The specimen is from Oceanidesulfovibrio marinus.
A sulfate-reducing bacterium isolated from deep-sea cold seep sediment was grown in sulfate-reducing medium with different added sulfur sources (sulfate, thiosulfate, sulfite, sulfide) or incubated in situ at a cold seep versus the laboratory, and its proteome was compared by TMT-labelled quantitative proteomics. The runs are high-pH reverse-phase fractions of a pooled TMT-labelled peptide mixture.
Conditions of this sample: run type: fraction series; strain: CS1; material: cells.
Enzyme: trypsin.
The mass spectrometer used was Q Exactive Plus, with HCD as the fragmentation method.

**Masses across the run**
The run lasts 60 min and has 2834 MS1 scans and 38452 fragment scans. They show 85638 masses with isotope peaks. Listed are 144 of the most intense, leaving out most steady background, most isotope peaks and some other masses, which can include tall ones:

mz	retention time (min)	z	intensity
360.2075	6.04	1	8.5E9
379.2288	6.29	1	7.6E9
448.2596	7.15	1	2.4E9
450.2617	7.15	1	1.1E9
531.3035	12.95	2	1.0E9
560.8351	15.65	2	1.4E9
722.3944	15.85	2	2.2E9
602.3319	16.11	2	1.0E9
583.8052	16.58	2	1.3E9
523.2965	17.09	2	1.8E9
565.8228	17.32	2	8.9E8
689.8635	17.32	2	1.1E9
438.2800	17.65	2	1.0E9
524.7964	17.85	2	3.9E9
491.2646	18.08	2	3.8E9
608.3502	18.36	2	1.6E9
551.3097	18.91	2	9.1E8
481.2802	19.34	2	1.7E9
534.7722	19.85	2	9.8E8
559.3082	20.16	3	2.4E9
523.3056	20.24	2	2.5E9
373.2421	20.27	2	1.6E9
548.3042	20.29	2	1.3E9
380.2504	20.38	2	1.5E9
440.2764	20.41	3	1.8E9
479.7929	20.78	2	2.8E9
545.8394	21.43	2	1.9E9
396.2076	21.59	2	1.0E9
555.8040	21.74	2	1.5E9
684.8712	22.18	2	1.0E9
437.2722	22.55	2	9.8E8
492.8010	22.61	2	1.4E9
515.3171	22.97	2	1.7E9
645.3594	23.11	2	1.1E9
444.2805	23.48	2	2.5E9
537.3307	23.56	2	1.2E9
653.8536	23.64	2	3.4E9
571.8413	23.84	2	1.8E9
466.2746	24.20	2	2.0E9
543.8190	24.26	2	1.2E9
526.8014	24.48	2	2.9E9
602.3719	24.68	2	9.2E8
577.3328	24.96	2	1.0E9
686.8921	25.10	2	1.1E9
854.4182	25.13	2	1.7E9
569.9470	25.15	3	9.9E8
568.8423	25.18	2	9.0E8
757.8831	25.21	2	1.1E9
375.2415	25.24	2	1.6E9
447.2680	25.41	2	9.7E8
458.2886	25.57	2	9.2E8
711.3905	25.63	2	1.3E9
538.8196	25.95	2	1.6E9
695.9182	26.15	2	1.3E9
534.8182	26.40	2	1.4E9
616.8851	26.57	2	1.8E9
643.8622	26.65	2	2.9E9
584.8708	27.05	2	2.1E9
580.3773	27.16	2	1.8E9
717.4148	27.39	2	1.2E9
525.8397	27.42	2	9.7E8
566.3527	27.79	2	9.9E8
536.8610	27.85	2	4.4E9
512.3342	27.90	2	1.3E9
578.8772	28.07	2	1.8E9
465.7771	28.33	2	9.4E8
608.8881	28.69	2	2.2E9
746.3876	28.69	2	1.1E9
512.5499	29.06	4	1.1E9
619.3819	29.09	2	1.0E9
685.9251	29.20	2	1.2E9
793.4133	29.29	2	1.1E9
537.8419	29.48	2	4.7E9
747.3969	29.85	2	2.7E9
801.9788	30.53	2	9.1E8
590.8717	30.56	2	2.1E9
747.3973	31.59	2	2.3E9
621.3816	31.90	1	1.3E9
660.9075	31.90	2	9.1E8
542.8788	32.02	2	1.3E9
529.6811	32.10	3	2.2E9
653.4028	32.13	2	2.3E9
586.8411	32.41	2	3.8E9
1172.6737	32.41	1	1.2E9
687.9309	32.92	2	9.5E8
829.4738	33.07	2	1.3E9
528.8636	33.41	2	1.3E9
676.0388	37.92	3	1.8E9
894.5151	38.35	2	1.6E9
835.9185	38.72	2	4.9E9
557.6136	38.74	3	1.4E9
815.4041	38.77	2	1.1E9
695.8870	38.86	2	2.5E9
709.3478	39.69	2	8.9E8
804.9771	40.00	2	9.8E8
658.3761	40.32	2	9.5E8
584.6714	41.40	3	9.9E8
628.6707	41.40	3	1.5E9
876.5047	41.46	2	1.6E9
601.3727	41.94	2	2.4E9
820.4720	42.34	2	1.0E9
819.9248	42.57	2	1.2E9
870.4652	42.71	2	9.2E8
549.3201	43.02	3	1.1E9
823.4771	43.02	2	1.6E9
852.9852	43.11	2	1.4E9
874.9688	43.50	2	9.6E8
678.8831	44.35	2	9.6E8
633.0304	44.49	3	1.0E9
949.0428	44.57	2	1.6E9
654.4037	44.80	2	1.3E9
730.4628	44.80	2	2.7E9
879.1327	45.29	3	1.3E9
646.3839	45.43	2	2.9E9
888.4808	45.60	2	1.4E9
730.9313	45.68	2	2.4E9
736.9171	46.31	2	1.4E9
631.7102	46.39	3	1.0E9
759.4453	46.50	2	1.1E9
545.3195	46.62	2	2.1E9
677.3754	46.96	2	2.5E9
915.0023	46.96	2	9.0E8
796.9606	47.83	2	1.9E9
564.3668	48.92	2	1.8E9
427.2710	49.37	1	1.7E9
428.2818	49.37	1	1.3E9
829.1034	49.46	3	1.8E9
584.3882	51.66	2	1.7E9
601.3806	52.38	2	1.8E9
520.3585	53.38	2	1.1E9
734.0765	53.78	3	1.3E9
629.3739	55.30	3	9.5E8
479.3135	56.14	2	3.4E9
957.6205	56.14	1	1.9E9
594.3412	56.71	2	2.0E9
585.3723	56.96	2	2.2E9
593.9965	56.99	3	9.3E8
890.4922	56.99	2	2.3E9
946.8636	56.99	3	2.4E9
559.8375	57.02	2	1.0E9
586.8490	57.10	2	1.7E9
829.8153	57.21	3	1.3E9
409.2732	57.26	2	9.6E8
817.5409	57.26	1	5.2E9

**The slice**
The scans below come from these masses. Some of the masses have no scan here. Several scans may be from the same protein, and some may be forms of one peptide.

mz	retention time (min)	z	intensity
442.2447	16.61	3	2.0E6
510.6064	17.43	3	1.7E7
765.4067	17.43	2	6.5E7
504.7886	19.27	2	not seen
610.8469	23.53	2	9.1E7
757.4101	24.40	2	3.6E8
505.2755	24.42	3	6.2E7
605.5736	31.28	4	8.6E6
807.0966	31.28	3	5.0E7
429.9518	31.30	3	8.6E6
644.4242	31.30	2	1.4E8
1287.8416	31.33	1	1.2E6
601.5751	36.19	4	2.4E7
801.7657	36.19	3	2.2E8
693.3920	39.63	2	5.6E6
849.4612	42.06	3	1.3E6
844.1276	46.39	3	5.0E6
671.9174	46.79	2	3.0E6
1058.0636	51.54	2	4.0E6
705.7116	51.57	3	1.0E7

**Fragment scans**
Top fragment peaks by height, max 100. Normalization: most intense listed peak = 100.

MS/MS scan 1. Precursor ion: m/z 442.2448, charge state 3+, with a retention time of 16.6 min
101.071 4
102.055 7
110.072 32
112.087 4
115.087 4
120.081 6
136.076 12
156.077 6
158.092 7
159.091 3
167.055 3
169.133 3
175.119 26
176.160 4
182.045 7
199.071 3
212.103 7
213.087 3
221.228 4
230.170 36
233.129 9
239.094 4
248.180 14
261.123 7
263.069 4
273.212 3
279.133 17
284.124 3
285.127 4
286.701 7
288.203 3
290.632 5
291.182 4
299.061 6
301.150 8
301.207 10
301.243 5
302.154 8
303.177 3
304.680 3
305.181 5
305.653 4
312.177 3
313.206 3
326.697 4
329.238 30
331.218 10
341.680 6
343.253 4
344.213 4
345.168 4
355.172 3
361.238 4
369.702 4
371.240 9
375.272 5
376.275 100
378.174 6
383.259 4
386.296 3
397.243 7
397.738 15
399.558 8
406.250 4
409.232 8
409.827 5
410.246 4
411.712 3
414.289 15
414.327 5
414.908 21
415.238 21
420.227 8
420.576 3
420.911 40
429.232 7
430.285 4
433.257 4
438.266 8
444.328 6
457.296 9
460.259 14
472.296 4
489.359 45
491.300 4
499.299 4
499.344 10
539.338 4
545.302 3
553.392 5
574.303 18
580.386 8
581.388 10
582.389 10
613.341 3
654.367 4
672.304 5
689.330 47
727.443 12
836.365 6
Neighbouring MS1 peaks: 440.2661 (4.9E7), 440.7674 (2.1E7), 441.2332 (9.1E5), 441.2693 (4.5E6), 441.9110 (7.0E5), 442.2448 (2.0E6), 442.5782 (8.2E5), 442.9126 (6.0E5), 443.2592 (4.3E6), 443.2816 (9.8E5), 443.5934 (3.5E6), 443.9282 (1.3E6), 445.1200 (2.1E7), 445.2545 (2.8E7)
Rank 1: [TMT6plex]-TENDM[Oxidation]LK[TMT6plex] (prob. 0.99)
Explained peaks: 102.055 = E immonium, 230.170 = tag ion, 331.218 = b_1, 376.275 = y_1, 420.911 = precursor-CH4SO^3, 460.259 = b_2, 489.359 = y_2, 574.303 = b_3, 672.304 = b_4-NH3, 689.330 = b_4, 836.365 = b_5

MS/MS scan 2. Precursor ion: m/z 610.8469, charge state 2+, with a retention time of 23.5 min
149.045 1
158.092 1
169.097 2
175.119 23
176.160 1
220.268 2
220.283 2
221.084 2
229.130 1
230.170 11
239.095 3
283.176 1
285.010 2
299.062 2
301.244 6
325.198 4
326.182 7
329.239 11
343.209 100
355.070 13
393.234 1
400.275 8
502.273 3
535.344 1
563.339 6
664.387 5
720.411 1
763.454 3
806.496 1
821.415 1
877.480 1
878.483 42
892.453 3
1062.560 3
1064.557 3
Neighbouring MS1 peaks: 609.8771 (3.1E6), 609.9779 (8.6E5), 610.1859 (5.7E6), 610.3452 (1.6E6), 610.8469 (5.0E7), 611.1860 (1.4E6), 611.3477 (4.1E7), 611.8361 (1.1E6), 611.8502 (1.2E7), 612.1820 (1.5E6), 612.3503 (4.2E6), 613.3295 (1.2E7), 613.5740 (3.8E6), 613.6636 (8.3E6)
Rank 1: [TMT6plex]-VAYTVDPAR (prob. 0.99)
Explained peaks: 158.092 = y_1-NH3, 169.097 = int PA, 175.119 = y_1, 229.130 = y_2-NH3, 230.170 = tag ion, 301.244 = a_1, 325.198 = y_3-H2O, 326.182 = y_3-NH3, 329.239 = b_1, 343.209 = y_3, 400.275 = b_2, 535.344 = a_3, 563.339 = b_3, 664.387 = b_4, 763.454 = b_5, 821.415 = y_7, 878.483 = b_6, 892.453 = y_8

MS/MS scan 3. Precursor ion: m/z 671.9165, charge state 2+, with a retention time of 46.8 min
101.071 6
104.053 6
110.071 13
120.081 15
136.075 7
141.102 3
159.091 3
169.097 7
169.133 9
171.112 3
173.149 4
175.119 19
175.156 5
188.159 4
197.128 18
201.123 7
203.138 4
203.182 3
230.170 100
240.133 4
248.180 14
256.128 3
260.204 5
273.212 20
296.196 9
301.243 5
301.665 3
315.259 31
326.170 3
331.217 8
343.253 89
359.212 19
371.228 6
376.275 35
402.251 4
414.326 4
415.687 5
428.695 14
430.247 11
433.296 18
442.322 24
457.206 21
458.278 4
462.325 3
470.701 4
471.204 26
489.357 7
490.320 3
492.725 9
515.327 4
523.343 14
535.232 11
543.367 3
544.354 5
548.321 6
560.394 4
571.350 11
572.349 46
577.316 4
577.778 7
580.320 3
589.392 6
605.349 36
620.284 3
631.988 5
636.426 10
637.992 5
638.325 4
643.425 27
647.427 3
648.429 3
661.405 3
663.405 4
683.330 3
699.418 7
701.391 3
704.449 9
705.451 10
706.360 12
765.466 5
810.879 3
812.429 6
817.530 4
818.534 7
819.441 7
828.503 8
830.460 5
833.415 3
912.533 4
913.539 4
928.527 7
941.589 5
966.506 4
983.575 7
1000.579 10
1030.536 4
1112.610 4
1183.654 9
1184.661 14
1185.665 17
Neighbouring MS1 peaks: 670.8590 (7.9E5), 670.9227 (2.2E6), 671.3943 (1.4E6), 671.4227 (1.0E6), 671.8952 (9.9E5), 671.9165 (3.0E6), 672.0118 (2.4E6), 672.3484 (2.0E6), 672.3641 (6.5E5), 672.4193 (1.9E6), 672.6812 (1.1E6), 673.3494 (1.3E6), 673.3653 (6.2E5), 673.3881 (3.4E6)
Rank 1: [TMT6plex]-ISLVGELVQR (prob. 0.99)
Explained peaks: 101.071 = Q immonium, 175.119 = y_1, 230.170 = tag ion, 315.259 = a_1, 343.253 = b_1, 402.251 = y_3, 515.327 = y_4, 543.367 = b_3, 663.405 = precursor-NH3^2, 701.391 = y_6, 828.503 = b_6, 913.539 = y_8, 941.589 = b_7, 1000.579 = y_9

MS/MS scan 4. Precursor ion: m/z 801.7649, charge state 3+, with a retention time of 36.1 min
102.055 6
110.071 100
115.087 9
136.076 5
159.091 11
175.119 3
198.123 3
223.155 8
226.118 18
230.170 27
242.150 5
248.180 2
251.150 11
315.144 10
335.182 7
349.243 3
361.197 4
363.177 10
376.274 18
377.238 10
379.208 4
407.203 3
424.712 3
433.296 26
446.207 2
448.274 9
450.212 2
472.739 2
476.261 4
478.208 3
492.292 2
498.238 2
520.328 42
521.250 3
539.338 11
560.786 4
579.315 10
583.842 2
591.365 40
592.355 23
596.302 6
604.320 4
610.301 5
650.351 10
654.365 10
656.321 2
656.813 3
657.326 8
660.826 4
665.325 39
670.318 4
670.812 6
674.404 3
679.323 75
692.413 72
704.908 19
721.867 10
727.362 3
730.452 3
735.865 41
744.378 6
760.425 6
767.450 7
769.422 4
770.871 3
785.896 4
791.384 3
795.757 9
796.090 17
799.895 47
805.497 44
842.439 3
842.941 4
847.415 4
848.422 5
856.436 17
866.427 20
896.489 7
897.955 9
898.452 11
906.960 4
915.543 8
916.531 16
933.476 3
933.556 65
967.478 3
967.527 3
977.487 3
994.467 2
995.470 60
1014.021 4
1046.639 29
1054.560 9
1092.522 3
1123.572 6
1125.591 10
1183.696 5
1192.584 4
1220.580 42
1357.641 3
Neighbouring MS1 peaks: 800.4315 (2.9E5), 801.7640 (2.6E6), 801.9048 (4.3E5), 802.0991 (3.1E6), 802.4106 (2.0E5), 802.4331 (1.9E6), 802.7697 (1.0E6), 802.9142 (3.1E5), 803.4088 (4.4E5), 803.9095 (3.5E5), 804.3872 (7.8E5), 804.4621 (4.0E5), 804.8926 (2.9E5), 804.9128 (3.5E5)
Rank 1: [TMT6plex]-FAMASEEPQHIQLTASGK[TMT6plex] (prob. 0.99)
Explained peaks: 102.055 = E immonium, 110.071 = H immonium, 198.123 = int PQ-CO, 223.155 = int HI-CO, 226.118 = int PQ, 230.170 = tag ion, 242.150 = int IQ, 251.150 = int HI, 349.243 = a_1, 363.177 = int PQH, 376.274 = y_1, 377.238 = b_1, 379.208 = int QHI, 433.296 = y_2, 448.274 = b_2, 476.261 = int PQHI, 492.292 = int HIQL, 520.328 = y_3, 579.315 = b_3, 583.842 = y_9-NH3^2, 591.365 = y_4, 592.355 = y_9^2, 604.320 = int PQHIQ, 650.351 = b_4, 670.318 = b_10-H2O^2, 670.812 = b_10-NH3^2, 674.404 = y_5-H2O, 679.323 = b_10^2, 692.413 = y_5, 704.908 = y_11^2, 735.865 = b_11^2, 760.425 = y_12-H2O^2, 769.422 = y_12^2, 791.384 = b_12-NH3^2, 795.757 = precursor-H2O^3, 796.090 = precursor-NH3^3, 799.895 = b_12^2, 805.497 = y_6, 848.422 = b_6-H2O, 856.436 = b_13^2, 866.427 = b_6, 897.955 = b_14-H2O^2, 898.452 = b_14-NH3^2, 906.960 = b_14^2, 915.543 = y_7-H2O, 916.531 = y_7-NH3, 933.476 = b_15-H2O^2, 933.556 = y_7, 967.478 = a_7, 977.487 = b_16-NH3^2, 995.470 = b_7, 1014.021 = y_17^2, 1046.639 = y_8, 1092.522 = b_8, 1183.696 = y_9, 1192.584 = a_9, 1220.580 = b_9, 1357.641 = b_10

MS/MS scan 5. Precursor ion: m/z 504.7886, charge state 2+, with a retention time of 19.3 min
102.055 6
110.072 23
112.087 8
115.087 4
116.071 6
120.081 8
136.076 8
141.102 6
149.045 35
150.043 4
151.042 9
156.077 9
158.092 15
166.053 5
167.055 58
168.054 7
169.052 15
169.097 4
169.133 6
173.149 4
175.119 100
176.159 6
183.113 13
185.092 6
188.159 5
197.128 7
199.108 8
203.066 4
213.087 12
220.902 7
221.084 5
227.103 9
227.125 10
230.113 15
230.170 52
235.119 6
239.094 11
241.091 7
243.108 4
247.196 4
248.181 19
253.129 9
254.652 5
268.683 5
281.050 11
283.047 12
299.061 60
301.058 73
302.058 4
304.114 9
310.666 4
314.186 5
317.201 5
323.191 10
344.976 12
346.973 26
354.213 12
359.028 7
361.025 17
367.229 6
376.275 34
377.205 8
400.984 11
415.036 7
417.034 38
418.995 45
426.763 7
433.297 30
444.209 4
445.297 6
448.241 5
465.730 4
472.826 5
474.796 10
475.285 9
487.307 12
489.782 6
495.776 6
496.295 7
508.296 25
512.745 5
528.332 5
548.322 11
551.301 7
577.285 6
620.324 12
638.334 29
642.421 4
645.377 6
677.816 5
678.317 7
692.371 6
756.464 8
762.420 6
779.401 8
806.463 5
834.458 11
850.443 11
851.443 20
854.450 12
Rank 1: [TMT6plex]-SSFSPVR (prob. 0.85)
Explained peaks: 112.087 = R-NH3 immonium, 120.081 = F immonium, 158.092 = y_1-NH3, 175.119 = y_1, 230.170 = tag ion, 317.201 = b_1, 354.213 = y_3-NH3, 495.776 = precursor-H2O^2, 551.301 = b_3, 620.324 = b_4-H2O, 638.334 = b_4, 692.371 = y_6, 806.463 = a_6, 834.458 = b_6

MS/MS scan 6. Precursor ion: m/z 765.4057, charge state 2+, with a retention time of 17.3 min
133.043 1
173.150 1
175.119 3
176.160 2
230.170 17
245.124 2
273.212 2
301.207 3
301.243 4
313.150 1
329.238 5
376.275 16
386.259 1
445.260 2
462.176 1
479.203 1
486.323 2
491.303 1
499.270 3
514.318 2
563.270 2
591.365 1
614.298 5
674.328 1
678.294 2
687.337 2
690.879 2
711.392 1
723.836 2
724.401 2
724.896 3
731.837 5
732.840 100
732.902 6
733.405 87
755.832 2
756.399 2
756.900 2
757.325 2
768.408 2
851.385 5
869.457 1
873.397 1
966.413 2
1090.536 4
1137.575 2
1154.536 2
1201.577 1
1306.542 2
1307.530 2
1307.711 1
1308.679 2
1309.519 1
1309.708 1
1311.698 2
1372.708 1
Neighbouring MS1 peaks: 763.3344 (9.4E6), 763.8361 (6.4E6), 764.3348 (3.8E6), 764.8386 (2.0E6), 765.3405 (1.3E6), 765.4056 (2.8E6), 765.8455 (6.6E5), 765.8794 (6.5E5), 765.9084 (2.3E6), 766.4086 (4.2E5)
Rank 1: [TMT6plex]-VGQM[Oxidation]TNYDK[TMT6plex] (prob. 0.90)
Explained peaks: 230.170 = tag ion, 301.243 = a_1, 329.238 = b_1, 376.275 = y_1, 386.259 = b_2, 486.323 = a_3, 491.303 = y_2, 514.318 = b_3, 733.405 = precursor-CH4SO^2, 756.399 = precursor-H2O^2, 756.900 = precursor-H2O^2 M+1, 768.408 = y_4, 869.457 = y_5, 1090.536 = b_8-CH4SO, 1137.575 = y_8-CH4SO, 1154.536 = b_8, 1201.577 = y_8

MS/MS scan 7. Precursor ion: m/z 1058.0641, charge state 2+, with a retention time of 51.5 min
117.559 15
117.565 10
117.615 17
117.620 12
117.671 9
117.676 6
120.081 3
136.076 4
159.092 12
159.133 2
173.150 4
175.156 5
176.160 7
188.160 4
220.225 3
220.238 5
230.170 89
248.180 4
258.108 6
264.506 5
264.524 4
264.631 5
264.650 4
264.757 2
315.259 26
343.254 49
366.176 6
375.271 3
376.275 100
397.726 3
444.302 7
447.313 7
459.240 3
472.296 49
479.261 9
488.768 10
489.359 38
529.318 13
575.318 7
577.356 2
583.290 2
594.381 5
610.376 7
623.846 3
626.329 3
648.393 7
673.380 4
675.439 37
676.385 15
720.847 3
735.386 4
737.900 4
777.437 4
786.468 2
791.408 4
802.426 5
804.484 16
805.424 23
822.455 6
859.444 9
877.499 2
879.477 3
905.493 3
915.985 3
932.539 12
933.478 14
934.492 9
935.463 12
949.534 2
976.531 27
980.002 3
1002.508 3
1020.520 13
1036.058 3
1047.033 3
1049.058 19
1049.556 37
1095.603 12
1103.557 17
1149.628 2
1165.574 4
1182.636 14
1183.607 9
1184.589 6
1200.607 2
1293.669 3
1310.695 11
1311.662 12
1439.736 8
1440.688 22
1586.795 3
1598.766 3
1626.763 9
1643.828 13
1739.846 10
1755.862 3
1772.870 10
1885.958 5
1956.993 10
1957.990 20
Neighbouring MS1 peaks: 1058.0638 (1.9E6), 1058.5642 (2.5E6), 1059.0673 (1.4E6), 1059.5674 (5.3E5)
Rank 1: [TMT6plex]-IEGFEQSYQEWLK[TMT6plex] (prob. 0.99)
Explained peaks: 120.081 = F immonium, 136.076 = Y immonium, 159.092 = W immonium, 230.170 = tag ion, 258.108 = int EQ, 315.259 = a_1, 343.254 = b_1, 376.275 = y_1, 444.302 = a_2, 472.296 = b_2, 489.359 = y_2, 529.318 = b_3, 648.393 = a_4, 675.439 = y_3, 676.385 = b_4, 777.437 = a_5, 786.468 = y_4-H2O, 804.484 = y_4, 805.424 = b_5, 932.539 = y_5, 1002.508 = b_7-H2O, 1020.520 = b_7, 1049.058 = precursor-H2O^2, 1049.556 = precursor-NH3^2, 1095.603 = y_6, 1165.574 = b_8-H2O, 1182.636 = y_7, 1293.669 = y_8-NH3, 1310.695 = y_8, 1439.736 = y_9, 1440.688 = b_10, 1586.795 = y_10, 1598.766 = a_11, 1626.763 = b_11, 1643.828 = y_11, 1739.846 = b_12, 1772.870 = y_12

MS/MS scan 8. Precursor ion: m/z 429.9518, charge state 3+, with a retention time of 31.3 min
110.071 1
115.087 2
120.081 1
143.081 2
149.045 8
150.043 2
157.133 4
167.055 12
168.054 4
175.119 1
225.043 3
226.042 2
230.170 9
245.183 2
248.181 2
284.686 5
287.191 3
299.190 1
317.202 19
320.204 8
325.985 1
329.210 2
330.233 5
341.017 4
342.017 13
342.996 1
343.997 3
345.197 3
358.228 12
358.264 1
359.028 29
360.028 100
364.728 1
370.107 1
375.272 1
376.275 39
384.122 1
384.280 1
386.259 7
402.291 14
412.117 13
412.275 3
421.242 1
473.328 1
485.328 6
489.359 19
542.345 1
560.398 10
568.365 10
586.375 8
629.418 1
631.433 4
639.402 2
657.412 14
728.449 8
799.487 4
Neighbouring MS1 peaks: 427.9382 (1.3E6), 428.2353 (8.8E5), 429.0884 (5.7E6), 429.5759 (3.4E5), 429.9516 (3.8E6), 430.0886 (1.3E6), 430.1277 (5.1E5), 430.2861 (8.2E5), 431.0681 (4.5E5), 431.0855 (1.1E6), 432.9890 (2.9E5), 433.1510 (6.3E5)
Rank 1: [TMT6plex]-GVVTAAAIK[TMT6plex] (prob. 0.99)
Explained peaks: 230.170 = tag ion, 245.183 = y_2^2, 287.191 = b_1, 358.264 = a_2, 376.275 = y_1, 386.259 = b_2, 485.328 = b_3, 489.359 = y_2, 560.398 = y_3, 568.365 = b_4-H2O, 586.375 = b_4, 629.418 = a_5, 631.433 = y_4, 639.402 = b_5-H2O, 657.412 = b_5, 728.449 = b_6, 799.487 = b_7

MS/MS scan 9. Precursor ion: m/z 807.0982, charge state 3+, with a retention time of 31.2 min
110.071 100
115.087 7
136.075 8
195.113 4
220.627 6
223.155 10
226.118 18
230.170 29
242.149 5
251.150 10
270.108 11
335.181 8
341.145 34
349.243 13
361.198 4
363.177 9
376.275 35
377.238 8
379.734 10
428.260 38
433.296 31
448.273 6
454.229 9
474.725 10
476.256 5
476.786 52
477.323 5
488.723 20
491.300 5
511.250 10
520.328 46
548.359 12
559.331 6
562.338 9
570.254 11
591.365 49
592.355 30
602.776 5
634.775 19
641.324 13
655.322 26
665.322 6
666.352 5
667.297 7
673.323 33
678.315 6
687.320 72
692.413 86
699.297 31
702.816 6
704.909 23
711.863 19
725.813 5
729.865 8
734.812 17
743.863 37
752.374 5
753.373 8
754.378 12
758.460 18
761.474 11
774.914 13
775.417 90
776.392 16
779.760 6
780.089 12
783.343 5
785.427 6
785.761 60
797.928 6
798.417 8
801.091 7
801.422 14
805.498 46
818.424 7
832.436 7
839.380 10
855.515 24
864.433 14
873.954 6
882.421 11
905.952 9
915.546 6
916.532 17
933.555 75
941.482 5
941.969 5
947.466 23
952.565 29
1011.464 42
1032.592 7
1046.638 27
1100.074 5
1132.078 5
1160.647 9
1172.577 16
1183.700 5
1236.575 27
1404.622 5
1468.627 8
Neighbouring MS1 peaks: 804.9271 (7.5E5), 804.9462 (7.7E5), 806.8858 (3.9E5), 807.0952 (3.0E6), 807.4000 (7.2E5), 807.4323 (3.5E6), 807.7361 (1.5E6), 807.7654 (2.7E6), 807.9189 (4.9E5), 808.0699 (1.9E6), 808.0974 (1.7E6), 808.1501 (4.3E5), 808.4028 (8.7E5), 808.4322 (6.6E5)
Compared with scan 4, the neutral mass is about 16.00 Da heavier. Shared peaks include that scan's y_4, y_5, y_6, y_7, y_8, y_9, y_9^2 and y_11^2. Shifted by that mass, divided by the ion's charge: scan 4's b_4 to 666.352, b_6 to 882.421, b_7 to 1011.464, b_9 to 1236.575, b_10^2 to 687.320.
Rank 1: [TMT6plex]-FAM[Oxidation]ASEEPQHIQLTASGK[TMT6plex] (prob. 0.99)
Explained peaks: 110.071 = H immonium, 223.155 = int HI-CO, 226.118 = int PQ, 230.170 = tag ion, 242.149 = int IQ, 251.150 = int HI, 349.243 = a_1, 363.177 = int PQH, 376.275 = y_1, 377.238 = b_1, 433.296 = y_2, 448.273 = b_2, 520.328 = y_3, 591.365 = y_4, 592.355 = y_9^2, 666.352 = b_4, 678.315 = b_10-H2O^2, 687.320 = b_10^2, 692.413 = y_5, 704.909 = y_11^2, 743.863 = b_11^2, 753.373 = b_5, 785.761 = precursor-CH4SO^3, 801.091 = precursor-H2O^3, 801.422 = precursor-NH3^3, 805.498 = y_6, 818.424 = b_6-CH4SO, 864.433 = b_13^2, 882.421 = b_6, 905.952 = b_14-H2O^2, 915.546 = y_7-H2O, 916.532 = y_7-NH3, 933.555 = y_7, 941.969 = b_15-NH3^2, 947.466 = b_7-CH4SO, 1011.464 = b_7, 1046.638 = y_8, 1172.577 = b_9-CH4SO, 1183.700 = y_9, 1236.575 = b_9

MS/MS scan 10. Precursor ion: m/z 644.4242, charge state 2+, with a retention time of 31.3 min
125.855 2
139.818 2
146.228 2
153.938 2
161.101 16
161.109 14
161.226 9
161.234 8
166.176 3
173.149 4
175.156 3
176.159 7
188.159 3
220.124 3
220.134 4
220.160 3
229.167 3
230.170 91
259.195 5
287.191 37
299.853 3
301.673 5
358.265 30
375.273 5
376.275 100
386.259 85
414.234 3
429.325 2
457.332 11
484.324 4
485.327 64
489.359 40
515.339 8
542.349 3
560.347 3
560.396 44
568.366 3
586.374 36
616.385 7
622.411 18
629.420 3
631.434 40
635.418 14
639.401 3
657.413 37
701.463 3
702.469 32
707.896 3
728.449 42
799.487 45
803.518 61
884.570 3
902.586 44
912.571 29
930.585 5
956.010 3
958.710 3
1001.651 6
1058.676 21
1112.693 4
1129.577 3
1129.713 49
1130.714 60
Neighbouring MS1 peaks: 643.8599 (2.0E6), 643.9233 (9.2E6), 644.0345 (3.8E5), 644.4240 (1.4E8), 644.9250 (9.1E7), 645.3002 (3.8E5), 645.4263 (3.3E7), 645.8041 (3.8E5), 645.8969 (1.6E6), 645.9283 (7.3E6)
Same neutral mass as scan 8, in a different charge state and at about the same time. Recurring here: that scan's b_4, b_5, b_6, b_7, y_1, y_2, y_3 and y_4.
Rank 1: [TMT6plex]-GVVTAAAIK[TMT6plex] (prob. 0.99)
Explained peaks: 230.170 = tag ion, 259.195 = a_1, 287.191 = b_1, 358.265 = a_2, 376.275 = y_1, 386.259 = b_2, 457.332 = a_3, 485.327 = b_3, 489.359 = y_2, 560.396 = y_3, 568.366 = b_4-H2O, 586.374 = b_4, 629.420 = a_5, 631.434 = y_4, 635.418 = precursor-H2O^2, 639.401 = b_5-H2O, 657.413 = b_5, 702.469 = y_5, 728.449 = b_6, 799.487 = b_7, 803.518 = y_6, 884.570 = y_7-H2O, 902.586 = y_7, 912.571 = b_8, 1001.651 = y_8

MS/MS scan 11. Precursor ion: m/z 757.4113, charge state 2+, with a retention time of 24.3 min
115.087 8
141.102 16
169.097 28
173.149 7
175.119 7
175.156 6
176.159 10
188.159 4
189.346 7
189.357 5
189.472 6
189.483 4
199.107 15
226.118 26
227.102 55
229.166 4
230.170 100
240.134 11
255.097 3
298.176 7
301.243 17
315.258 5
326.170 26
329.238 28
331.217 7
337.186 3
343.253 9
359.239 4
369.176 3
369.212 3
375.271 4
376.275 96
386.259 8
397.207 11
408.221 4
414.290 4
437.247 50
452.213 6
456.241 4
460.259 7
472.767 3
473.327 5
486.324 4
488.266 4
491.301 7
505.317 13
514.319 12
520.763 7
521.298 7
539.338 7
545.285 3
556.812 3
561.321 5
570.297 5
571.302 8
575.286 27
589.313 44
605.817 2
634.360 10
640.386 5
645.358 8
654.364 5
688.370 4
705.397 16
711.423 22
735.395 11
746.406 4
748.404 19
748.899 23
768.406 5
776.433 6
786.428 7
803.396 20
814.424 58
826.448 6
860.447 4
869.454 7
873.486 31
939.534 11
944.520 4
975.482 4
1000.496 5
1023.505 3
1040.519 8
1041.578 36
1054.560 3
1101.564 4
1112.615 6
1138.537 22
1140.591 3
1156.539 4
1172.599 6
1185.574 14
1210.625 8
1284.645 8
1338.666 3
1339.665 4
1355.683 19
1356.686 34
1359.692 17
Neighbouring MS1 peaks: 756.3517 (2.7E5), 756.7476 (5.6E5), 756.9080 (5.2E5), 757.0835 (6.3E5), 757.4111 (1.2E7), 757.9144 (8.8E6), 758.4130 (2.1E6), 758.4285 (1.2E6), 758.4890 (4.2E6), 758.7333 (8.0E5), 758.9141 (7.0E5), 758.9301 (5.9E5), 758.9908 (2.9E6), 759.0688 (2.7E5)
Compared with scan 6, the neutral mass is about 15.99 Da lighter. The peaks in common include scan 6's b_1, b_2, b_3, y_1, y_2, y_4 and y_5. Moved by the same mass: scan 6's b_8 to 1138.537, y_8 to 1185.574.
Rank 1: [TMT6plex]-VGQMTNYDK[TMT6plex] (prob. 0.99)
Explained peaks: 230.170 = tag ion, 301.243 = a_1, 329.238 = b_1, 376.275 = y_1, 386.259 = b_2, 486.324 = a_3, 491.301 = y_2, 514.319 = b_3, 645.358 = b_4, 654.364 = y_3, 746.406 = b_5, 748.404 = precursor-H2O^2, 748.899 = precursor-NH3^2, 768.406 = y_4, 860.447 = b_6, 869.454 = y_5, 1000.496 = y_6, 1023.505 = b_7, 1138.537 = b_8, 1185.574 = y_8

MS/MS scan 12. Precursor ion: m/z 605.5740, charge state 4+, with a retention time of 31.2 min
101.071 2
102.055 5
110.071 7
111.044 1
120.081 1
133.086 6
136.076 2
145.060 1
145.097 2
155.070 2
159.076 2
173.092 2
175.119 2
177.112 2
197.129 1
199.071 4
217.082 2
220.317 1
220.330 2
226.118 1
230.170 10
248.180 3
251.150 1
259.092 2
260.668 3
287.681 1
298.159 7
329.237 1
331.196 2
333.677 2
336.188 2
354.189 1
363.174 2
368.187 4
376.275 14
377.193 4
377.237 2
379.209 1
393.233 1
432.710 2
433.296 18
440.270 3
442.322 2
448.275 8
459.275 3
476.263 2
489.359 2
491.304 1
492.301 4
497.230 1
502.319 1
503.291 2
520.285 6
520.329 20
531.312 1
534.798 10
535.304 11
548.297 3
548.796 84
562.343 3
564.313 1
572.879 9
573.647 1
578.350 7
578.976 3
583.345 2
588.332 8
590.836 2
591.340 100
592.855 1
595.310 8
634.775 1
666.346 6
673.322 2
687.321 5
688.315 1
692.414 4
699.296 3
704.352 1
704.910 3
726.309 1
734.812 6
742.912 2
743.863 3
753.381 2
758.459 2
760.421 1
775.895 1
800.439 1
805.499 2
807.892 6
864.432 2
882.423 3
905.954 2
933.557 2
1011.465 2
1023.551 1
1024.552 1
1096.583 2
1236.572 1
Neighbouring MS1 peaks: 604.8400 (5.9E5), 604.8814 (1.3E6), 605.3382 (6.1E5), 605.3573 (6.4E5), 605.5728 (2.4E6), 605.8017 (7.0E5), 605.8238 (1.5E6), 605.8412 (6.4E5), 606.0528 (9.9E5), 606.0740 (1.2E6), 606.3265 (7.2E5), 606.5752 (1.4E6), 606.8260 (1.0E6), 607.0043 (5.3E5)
The same neutral mass as scan 9, at another charge and at about the same time. Shared peaks include scan 9's b_13^2, y_1, y_2, y_3, y_5, y_6, y_7 and y_11^2.
Rank 1: [TMT6plex]-FAM[Oxidation]ASEEPQHIQLTASGK[TMT6plex] (prob. 0.99)
Explained peaks: 101.071 = Q immonium, 102.055 = E immonium, 110.071 = H immonium, 120.081 = F immonium, 230.170 = tag ion, 260.668 = y_3^2, 376.275 = y_1, 377.237 = b_1, 379.209 = int QHI, 433.296 = y_2, 448.275 = b_2, 476.263 = int PQHI, 502.319 = y_3-H2O, 520.329 = y_3, 531.312 = b_3-CH4SO, 583.345 = y_9-H2O^2, 595.310 = b_3, 666.346 = b_4, 687.321 = b_10^2, 692.414 = y_5, 704.910 = y_11^2, 743.863 = b_11^2, 753.381 = b_5, 760.421 = y_12-H2O^2, 805.499 = y_6, 807.892 = b_12^2, 864.432 = b_13^2, 882.423 = b_6, 905.954 = b_14-H2O^2, 933.557 = y_7, 1011.465 = b_7, 1236.572 = b_9

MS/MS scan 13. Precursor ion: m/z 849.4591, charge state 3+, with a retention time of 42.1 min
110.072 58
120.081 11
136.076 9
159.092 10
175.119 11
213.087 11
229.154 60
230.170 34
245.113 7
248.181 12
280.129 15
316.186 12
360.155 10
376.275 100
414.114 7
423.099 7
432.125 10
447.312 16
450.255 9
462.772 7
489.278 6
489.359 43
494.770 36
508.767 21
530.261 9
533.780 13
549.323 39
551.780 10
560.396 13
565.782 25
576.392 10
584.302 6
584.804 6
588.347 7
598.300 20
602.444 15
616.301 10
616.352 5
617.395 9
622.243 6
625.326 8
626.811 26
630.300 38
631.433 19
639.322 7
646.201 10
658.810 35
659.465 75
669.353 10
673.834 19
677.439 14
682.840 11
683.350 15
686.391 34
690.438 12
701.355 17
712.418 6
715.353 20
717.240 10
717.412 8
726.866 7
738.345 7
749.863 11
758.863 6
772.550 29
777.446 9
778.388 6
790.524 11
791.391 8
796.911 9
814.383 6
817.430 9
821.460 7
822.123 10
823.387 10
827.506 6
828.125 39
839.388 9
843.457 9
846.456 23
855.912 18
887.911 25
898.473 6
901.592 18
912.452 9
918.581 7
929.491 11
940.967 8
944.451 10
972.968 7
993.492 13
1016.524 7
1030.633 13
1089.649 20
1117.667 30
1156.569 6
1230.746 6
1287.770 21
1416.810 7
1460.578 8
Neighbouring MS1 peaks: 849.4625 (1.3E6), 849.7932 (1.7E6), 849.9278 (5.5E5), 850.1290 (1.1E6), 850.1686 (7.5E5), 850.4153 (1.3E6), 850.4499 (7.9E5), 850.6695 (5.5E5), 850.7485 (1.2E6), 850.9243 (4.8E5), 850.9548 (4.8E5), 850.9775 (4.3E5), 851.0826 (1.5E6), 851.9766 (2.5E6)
Rank 1: [TMT6plex]-GYVPAEM[Oxidation]HEGLSEEIGLIK[TMT6plex] (prob. 0.99)
Explained peaks: 110.072 = H immonium, 136.076 = Y immonium, 230.170 = tag ion, 376.275 = y_1, 450.255 = b_2, 489.359 = y_2, 549.323 = b_3, 565.782 = b_8^2, 602.444 = y_3, 630.300 = b_9^2, 658.810 = b_10^2, 659.465 = y_4, 715.353 = b_11^2, 717.412 = b_5, 749.863 = b_12-H2O^2, 758.863 = b_12^2, 772.550 = y_5, 777.446 = y_12^2, 814.383 = b_13-H2O^2, 823.387 = b_13^2, 828.125 = precursor-CH4SO^3, 843.457 = precursor-H2O^3, 846.456 = b_6, 887.911 = b_14^2, 901.592 = y_6, 929.491 = b_7-CH4SO, 944.451 = b_15^2, 972.968 = b_16^2, 993.492 = b_7, 1030.633 = y_7, 1117.667 = y_8, 1230.746 = y_9, 1287.770 = y_10, 1416.810 = y_11

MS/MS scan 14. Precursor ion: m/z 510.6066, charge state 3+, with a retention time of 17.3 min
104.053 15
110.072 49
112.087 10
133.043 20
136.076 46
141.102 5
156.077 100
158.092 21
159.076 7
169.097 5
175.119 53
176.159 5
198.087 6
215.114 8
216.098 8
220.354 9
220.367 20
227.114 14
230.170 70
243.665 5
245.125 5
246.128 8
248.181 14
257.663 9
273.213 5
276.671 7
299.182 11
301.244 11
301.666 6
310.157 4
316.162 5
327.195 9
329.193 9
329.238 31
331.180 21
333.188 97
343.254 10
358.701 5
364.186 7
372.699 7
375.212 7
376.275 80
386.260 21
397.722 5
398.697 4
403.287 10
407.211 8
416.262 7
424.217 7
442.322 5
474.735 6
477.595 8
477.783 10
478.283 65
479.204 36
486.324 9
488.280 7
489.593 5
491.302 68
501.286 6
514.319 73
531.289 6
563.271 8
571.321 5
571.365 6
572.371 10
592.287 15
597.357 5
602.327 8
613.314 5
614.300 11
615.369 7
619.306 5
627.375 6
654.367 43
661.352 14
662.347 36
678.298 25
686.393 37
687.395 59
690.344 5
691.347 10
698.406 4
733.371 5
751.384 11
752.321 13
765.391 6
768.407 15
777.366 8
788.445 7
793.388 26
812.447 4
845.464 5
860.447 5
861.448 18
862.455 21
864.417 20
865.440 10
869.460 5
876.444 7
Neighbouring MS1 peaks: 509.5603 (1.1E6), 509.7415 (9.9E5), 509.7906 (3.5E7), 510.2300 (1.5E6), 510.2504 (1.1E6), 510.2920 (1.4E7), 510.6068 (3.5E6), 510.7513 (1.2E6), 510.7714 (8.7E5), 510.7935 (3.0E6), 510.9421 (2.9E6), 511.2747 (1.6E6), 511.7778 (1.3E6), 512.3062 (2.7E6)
The same neutral mass as scan 6, at another charge and at about the same time. The peaks in common include scan 6's b_1, b_2, b_3, y_1, y_2, y_4 and y_5.
Rank 1: [TMT6plex]-VGQM[Oxidation]TNYDK[TMT6plex] (prob. 0.99)
Explained peaks: 104.053 = M immonium, 136.076 = Y immonium, 230.170 = tag ion, 301.244 = a_1, 329.238 = b_1, 376.275 = y_1, 386.260 = b_2, 486.324 = a_3, 491.302 = y_2, 514.319 = b_3, 592.287 = y_8-H2O^2, 597.357 = b_4-CH4SO, 654.367 = y_3, 661.352 = b_4, 698.406 = b_5-CH4SO, 751.384 = y_4-NH3, 768.407 = y_4, 812.447 = b_6-CH4SO, 869.460 = y_5, 876.444 = b_6
Apparently also in the isolation window: [TMT6plex]-VLEDTGR/2 at m/z 509.79, with 175.119 = y_1, 333.188 = y_3, 442.322 = b_2, 571.365 = b_3, 686.393 = b_4, 690.344 = y_6

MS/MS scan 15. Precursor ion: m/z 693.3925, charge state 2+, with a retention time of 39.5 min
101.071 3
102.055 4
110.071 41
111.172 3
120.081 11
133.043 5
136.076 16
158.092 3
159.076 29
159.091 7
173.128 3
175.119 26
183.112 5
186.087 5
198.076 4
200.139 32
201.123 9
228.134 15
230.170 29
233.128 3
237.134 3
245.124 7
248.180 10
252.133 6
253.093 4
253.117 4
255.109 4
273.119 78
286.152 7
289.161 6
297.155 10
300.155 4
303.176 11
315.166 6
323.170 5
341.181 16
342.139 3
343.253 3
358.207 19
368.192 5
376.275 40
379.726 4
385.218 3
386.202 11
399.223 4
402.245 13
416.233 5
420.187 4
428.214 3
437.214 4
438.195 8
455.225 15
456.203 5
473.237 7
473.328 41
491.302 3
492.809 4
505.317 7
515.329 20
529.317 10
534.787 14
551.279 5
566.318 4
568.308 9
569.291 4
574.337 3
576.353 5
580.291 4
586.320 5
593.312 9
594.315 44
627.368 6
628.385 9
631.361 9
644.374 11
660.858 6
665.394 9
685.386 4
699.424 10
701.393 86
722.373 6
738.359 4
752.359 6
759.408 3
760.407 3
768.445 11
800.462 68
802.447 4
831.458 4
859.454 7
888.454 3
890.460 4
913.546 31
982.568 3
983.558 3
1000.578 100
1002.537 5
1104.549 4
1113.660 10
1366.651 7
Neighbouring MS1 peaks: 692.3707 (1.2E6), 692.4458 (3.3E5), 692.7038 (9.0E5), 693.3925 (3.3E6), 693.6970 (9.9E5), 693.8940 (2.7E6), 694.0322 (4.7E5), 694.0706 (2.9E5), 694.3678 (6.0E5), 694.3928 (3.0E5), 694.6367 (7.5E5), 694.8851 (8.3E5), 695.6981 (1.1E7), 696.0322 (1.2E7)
Compared with scan 3, this peptide measures about 42.95 Da heavier. The peaks in common include scan 3's y_1, y_3, y_4, y_6, y_8 and y_9. Shifted by that mass: scan 3's b_1 to 386.202 (b_4 here), b_3 to 586.320 (b_6 here).
Rank 1: SANISLVGELVQR (prob. 0.99)
Explained peaks: 101.071 = Q immonium, 102.055 = E immonium, 158.092 = y_1-NH3, 159.076 = b_2, 173.128 = int IS-CO, 175.119 = y_1, 183.112 = int IS-H2O, 186.087 = int AN, 200.139 = int NI-CO, 201.123 = int IS, 228.134 = int NI, 245.124 = a_3, 255.109 = b_3-H2O, 273.119 = b_3, 286.152 = y_2-NH3, 297.155 = int NIS-H2O, 300.155 = int GEL, 303.176 = y_2, 315.166 = int NIS, 358.207 = a_4, 368.192 = b_4-H2O, 385.218 = y_3-NH3, 386.202 = b_4, 399.223 = int LVGE, 402.245 = y_3, 455.225 = b_5-H2O, 456.203 = b_5-NH3, 473.237 = b_5, 515.329 = y_4, 568.308 = b_6-H2O, 569.291 = b_6-NH3, 586.320 = b_6, 644.374 = y_5, 685.386 = b_7, 701.393 = y_6, 800.462 = y_7, 913.546 = y_8, 982.568 = y_9-H2O, 983.558 = y_9-NH3, 1000.578 = y_9, 1113.660 = y_10

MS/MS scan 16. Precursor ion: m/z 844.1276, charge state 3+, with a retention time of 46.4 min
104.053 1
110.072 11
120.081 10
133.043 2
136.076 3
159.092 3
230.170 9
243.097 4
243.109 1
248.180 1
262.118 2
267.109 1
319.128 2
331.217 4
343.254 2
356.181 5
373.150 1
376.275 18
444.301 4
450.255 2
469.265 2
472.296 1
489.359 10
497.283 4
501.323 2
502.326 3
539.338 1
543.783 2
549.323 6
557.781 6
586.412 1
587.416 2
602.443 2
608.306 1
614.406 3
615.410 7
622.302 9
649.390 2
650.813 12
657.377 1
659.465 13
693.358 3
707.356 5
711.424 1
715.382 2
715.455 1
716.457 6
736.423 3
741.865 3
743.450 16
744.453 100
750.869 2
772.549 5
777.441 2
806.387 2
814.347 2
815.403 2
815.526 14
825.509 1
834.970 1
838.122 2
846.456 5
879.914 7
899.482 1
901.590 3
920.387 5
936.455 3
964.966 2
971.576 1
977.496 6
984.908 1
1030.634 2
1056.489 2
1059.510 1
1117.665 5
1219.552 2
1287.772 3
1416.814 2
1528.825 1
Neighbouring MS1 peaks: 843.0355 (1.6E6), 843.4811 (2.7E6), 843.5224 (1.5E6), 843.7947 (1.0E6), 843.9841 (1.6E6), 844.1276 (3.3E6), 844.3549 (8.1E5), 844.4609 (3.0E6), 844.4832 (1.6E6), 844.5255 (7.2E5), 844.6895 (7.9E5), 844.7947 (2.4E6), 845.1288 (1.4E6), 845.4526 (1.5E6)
Against scan 13, the neutral mass is about 15.99 Da lighter. Recurring here: scan 13's y_4, y_5, y_6, y_7, y_8, y_10, y_11 and y_12^2. Moved by the same mass, divided by the ion's charge: scan 13's b_7 to 977.496, b_8^2 to 557.781, b_9^2 to 622.302, b_10^2 to 650.813, b_11^2 to 707.356.
Rank 1: [TMT6plex]-GYVPAEMHEGLSEEIGLIK[TMT6plex] (prob. 0.99)
Explained peaks: 104.053 = M immonium, 110.072 = H immonium, 136.076 = Y immonium, 230.170 = tag ion, 376.275 = y_1, 450.255 = b_2, 489.359 = y_2, 549.323 = b_3, 557.781 = b_8^2, 602.443 = y_3, 622.302 = b_9^2, 650.813 = b_10^2, 659.465 = y_4, 707.356 = b_11^2, 741.865 = b_12-H2O^2, 750.869 = b_12^2, 772.549 = y_5, 777.441 = y_12^2, 806.387 = b_13-H2O^2, 838.122 = precursor-H2O^3, 846.456 = b_6, 879.914 = b_14^2, 901.590 = y_6, 936.455 = b_15^2, 964.966 = b_16^2, 977.496 = b_7, 1030.634 = y_7, 1117.665 = y_8, 1287.772 = y_10, 1416.814 = y_11

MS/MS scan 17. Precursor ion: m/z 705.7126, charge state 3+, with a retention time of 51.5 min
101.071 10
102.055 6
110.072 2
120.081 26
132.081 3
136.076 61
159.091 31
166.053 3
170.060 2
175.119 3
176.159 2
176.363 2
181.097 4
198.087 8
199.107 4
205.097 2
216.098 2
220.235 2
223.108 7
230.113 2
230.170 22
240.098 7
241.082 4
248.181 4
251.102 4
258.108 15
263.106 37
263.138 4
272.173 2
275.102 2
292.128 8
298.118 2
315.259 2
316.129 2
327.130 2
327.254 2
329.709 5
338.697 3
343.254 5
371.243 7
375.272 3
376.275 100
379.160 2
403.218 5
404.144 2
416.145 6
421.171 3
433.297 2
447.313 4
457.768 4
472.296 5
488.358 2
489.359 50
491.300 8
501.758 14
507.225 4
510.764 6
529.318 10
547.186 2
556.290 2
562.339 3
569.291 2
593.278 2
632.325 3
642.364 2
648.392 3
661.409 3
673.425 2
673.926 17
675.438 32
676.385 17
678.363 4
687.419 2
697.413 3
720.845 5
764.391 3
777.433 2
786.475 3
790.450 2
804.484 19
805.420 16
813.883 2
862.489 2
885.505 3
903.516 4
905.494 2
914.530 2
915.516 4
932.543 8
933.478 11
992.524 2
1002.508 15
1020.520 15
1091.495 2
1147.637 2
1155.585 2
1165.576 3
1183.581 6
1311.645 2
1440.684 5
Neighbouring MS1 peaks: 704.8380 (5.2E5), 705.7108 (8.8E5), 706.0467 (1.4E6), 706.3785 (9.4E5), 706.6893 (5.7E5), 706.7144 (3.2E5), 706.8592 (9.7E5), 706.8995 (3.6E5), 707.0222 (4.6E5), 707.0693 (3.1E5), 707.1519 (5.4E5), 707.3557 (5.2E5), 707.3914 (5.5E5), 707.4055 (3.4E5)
Same neutral mass as scan 7, in a different charge state and at about the same time. Recurring here: that scan's b_5, b_7, b_10, y_1, y_2, y_3, y_4 and y_5.
Rank 1: [TMT6plex]-IEGFEQSYQEWLK[TMT6plex] (prob. 0.99)
Explained peaks: 101.071 = Q immonium, 102.055 = E immonium, 120.081 = F immonium, 136.076 = Y immonium, 159.091 = W immonium, 198.087 = int QS-H2O, 205.097 = int GF, 216.098 = int QS, 223.108 = int SY-CO, 230.113 = int EQ-CO, 230.170 = tag ion, 240.098 = int EQ-H2O, 251.102 = int SY, 258.108 = int EQ, 292.128 = int YQ, 298.118 = int EW-H2O, 315.259 = a_1, 316.129 = int EW, 329.709 = y_3-NH3^2, 343.254 = b_1, 376.275 = y_1, 379.160 = int QSY, 421.171 = int YQE, 457.768 = y_5-H2O^2, 472.296 = b_2, 489.359 = y_2, 529.318 = b_3, 648.392 = a_4, 675.438 = y_3, 676.385 = b_4, 777.433 = a_5, 786.475 = y_4-H2O, 804.484 = y_4, 805.420 = b_5, 905.494 = a_6, 914.530 = y_5-H2O, 915.516 = y_5-NH3, 932.543 = y_5, 933.478 = b_6, 992.524 = a_7, 1002.508 = b_7-H2O, 1020.520 = b_7, 1155.585 = a_8, 1165.576 = b_8-H2O, 1183.581 = b_8, 1311.645 = b_9, 1440.684 = b_10

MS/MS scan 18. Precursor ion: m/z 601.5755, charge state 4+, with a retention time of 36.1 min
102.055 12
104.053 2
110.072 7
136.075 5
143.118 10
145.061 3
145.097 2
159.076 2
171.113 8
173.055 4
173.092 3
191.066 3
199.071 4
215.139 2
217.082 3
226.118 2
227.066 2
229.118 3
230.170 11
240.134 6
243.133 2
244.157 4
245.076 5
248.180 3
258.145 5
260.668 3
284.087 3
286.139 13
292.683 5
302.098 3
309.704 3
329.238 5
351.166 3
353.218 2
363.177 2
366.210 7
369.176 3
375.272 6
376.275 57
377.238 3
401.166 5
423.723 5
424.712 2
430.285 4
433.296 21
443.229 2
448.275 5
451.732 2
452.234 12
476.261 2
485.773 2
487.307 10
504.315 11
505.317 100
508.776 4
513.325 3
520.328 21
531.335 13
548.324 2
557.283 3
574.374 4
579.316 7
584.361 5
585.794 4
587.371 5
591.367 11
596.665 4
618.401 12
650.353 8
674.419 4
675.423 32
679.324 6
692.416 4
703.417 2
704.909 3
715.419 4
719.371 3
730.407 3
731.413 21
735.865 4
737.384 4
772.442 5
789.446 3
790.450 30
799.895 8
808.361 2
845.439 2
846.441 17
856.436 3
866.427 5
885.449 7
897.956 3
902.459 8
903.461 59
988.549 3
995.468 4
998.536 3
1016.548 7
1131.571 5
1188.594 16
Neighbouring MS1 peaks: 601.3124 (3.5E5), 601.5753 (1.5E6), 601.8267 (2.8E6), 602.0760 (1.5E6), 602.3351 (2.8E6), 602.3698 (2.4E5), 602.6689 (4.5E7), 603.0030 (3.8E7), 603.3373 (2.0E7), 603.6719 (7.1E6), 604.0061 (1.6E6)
Same neutral mass as scan 4, at another charge and at about the same time. The peaks in common include that scan's b_12^2, b_13^2, y_1, y_2, y_3, y_4, y_5 and y_11^2.
Rank 1: [TMT6plex]-FAMASEEPQHIQLTASGK[TMT6plex] (prob. 0.99)
Explained peaks: 102.055 = E immonium, 104.053 = M immonium, 110.072 = H immonium, 230.170 = tag ion, 260.668 = y_3^2, 363.177 = int PQH, 376.275 = y_1, 377.238 = b_1, 433.296 = y_2, 448.275 = b_2, 476.261 = int PQHI, 520.328 = y_3, 579.316 = b_3, 591.367 = y_4, 650.353 = b_4, 679.324 = b_10^2, 692.416 = y_5, 704.909 = y_11^2, 719.371 = b_5-H2O, 735.865 = b_11^2, 737.384 = b_5, 799.895 = b_12^2, 856.436 = b_13^2, 866.427 = b_6, 897.956 = b_14-H2O^2, 995.468 = b_7

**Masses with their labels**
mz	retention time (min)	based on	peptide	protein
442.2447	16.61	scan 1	[TMT6plex]-TENDM[Oxidation]LK[TMT6plex]	rpoA
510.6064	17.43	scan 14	[TMT6plex]-VGQM[Oxidation]TNYDK[TMT6plex]	rpoA
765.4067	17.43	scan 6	[TMT6plex]-VGQM[Oxidation]TNYDK[TMT6plex]	rpoA
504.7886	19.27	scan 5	[TMT6plex]-SSFSPVR	rpoA
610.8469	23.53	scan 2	[TMT6plex]-VAYTVDPAR	rpoA
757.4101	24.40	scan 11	[TMT6plex]-VGQMTNYDK[TMT6plex]	rpoA
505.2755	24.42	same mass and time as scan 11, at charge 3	[TMT6plex]-VGQMTNYDK[TMT6plex]	rpoA
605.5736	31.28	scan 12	[TMT6plex]-FAM[Oxidation]ASEEPQHIQLTASGK[TMT6plex]	rpoA
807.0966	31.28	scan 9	[TMT6plex]-FAM[Oxidation]ASEEPQHIQLTASGK[TMT6plex]	rpoA
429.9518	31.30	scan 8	[TMT6plex]-GVVTAAAIK[TMT6plex]	rpoA
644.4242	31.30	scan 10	[TMT6plex]-GVVTAAAIK[TMT6plex]	rpoA
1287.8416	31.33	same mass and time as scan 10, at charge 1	[TMT6plex]-GVVTAAAIK[TMT6plex]	rpoA
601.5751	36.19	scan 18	[TMT6plex]-FAMASEEPQHIQLTASGK[TMT6plex]	rpoA
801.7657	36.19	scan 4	[TMT6plex]-FAMASEEPQHIQLTASGK[TMT6plex]	rpoA
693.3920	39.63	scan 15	SANISLVGELVQR	rpoA
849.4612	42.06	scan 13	[TMT6plex]-GYVPAEM[Oxidation]HEGLSEEIGLIK[TMT6plex]	rpoA
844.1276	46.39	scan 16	[TMT6plex]-GYVPAEMHEGLSEEIGLIK[TMT6plex]	rpoA
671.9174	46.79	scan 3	[TMT6plex]-ISLVGELVQR	rpoA
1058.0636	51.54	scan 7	[TMT6plex]-IEGFEQSYQEWLK[TMT6plex]	rpoA
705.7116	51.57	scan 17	[TMT6plex]-IEGFEQSYQEWLK[TMT6plex]	rpoA

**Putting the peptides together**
- Scans 1, 2, 3, 4, 5, 6, 7, 8, 9, 10, 11, 12, 13, 14, 15, 16, 17 and 18: 10 peptides of DNA-directed RNA polymerase subunit alpha (rpoA, A0A6P1ZEJ3). These scans cover residues 101-127, 161-179, 182-188, 190-207, 282-301 and 328-340 of its 347 residues.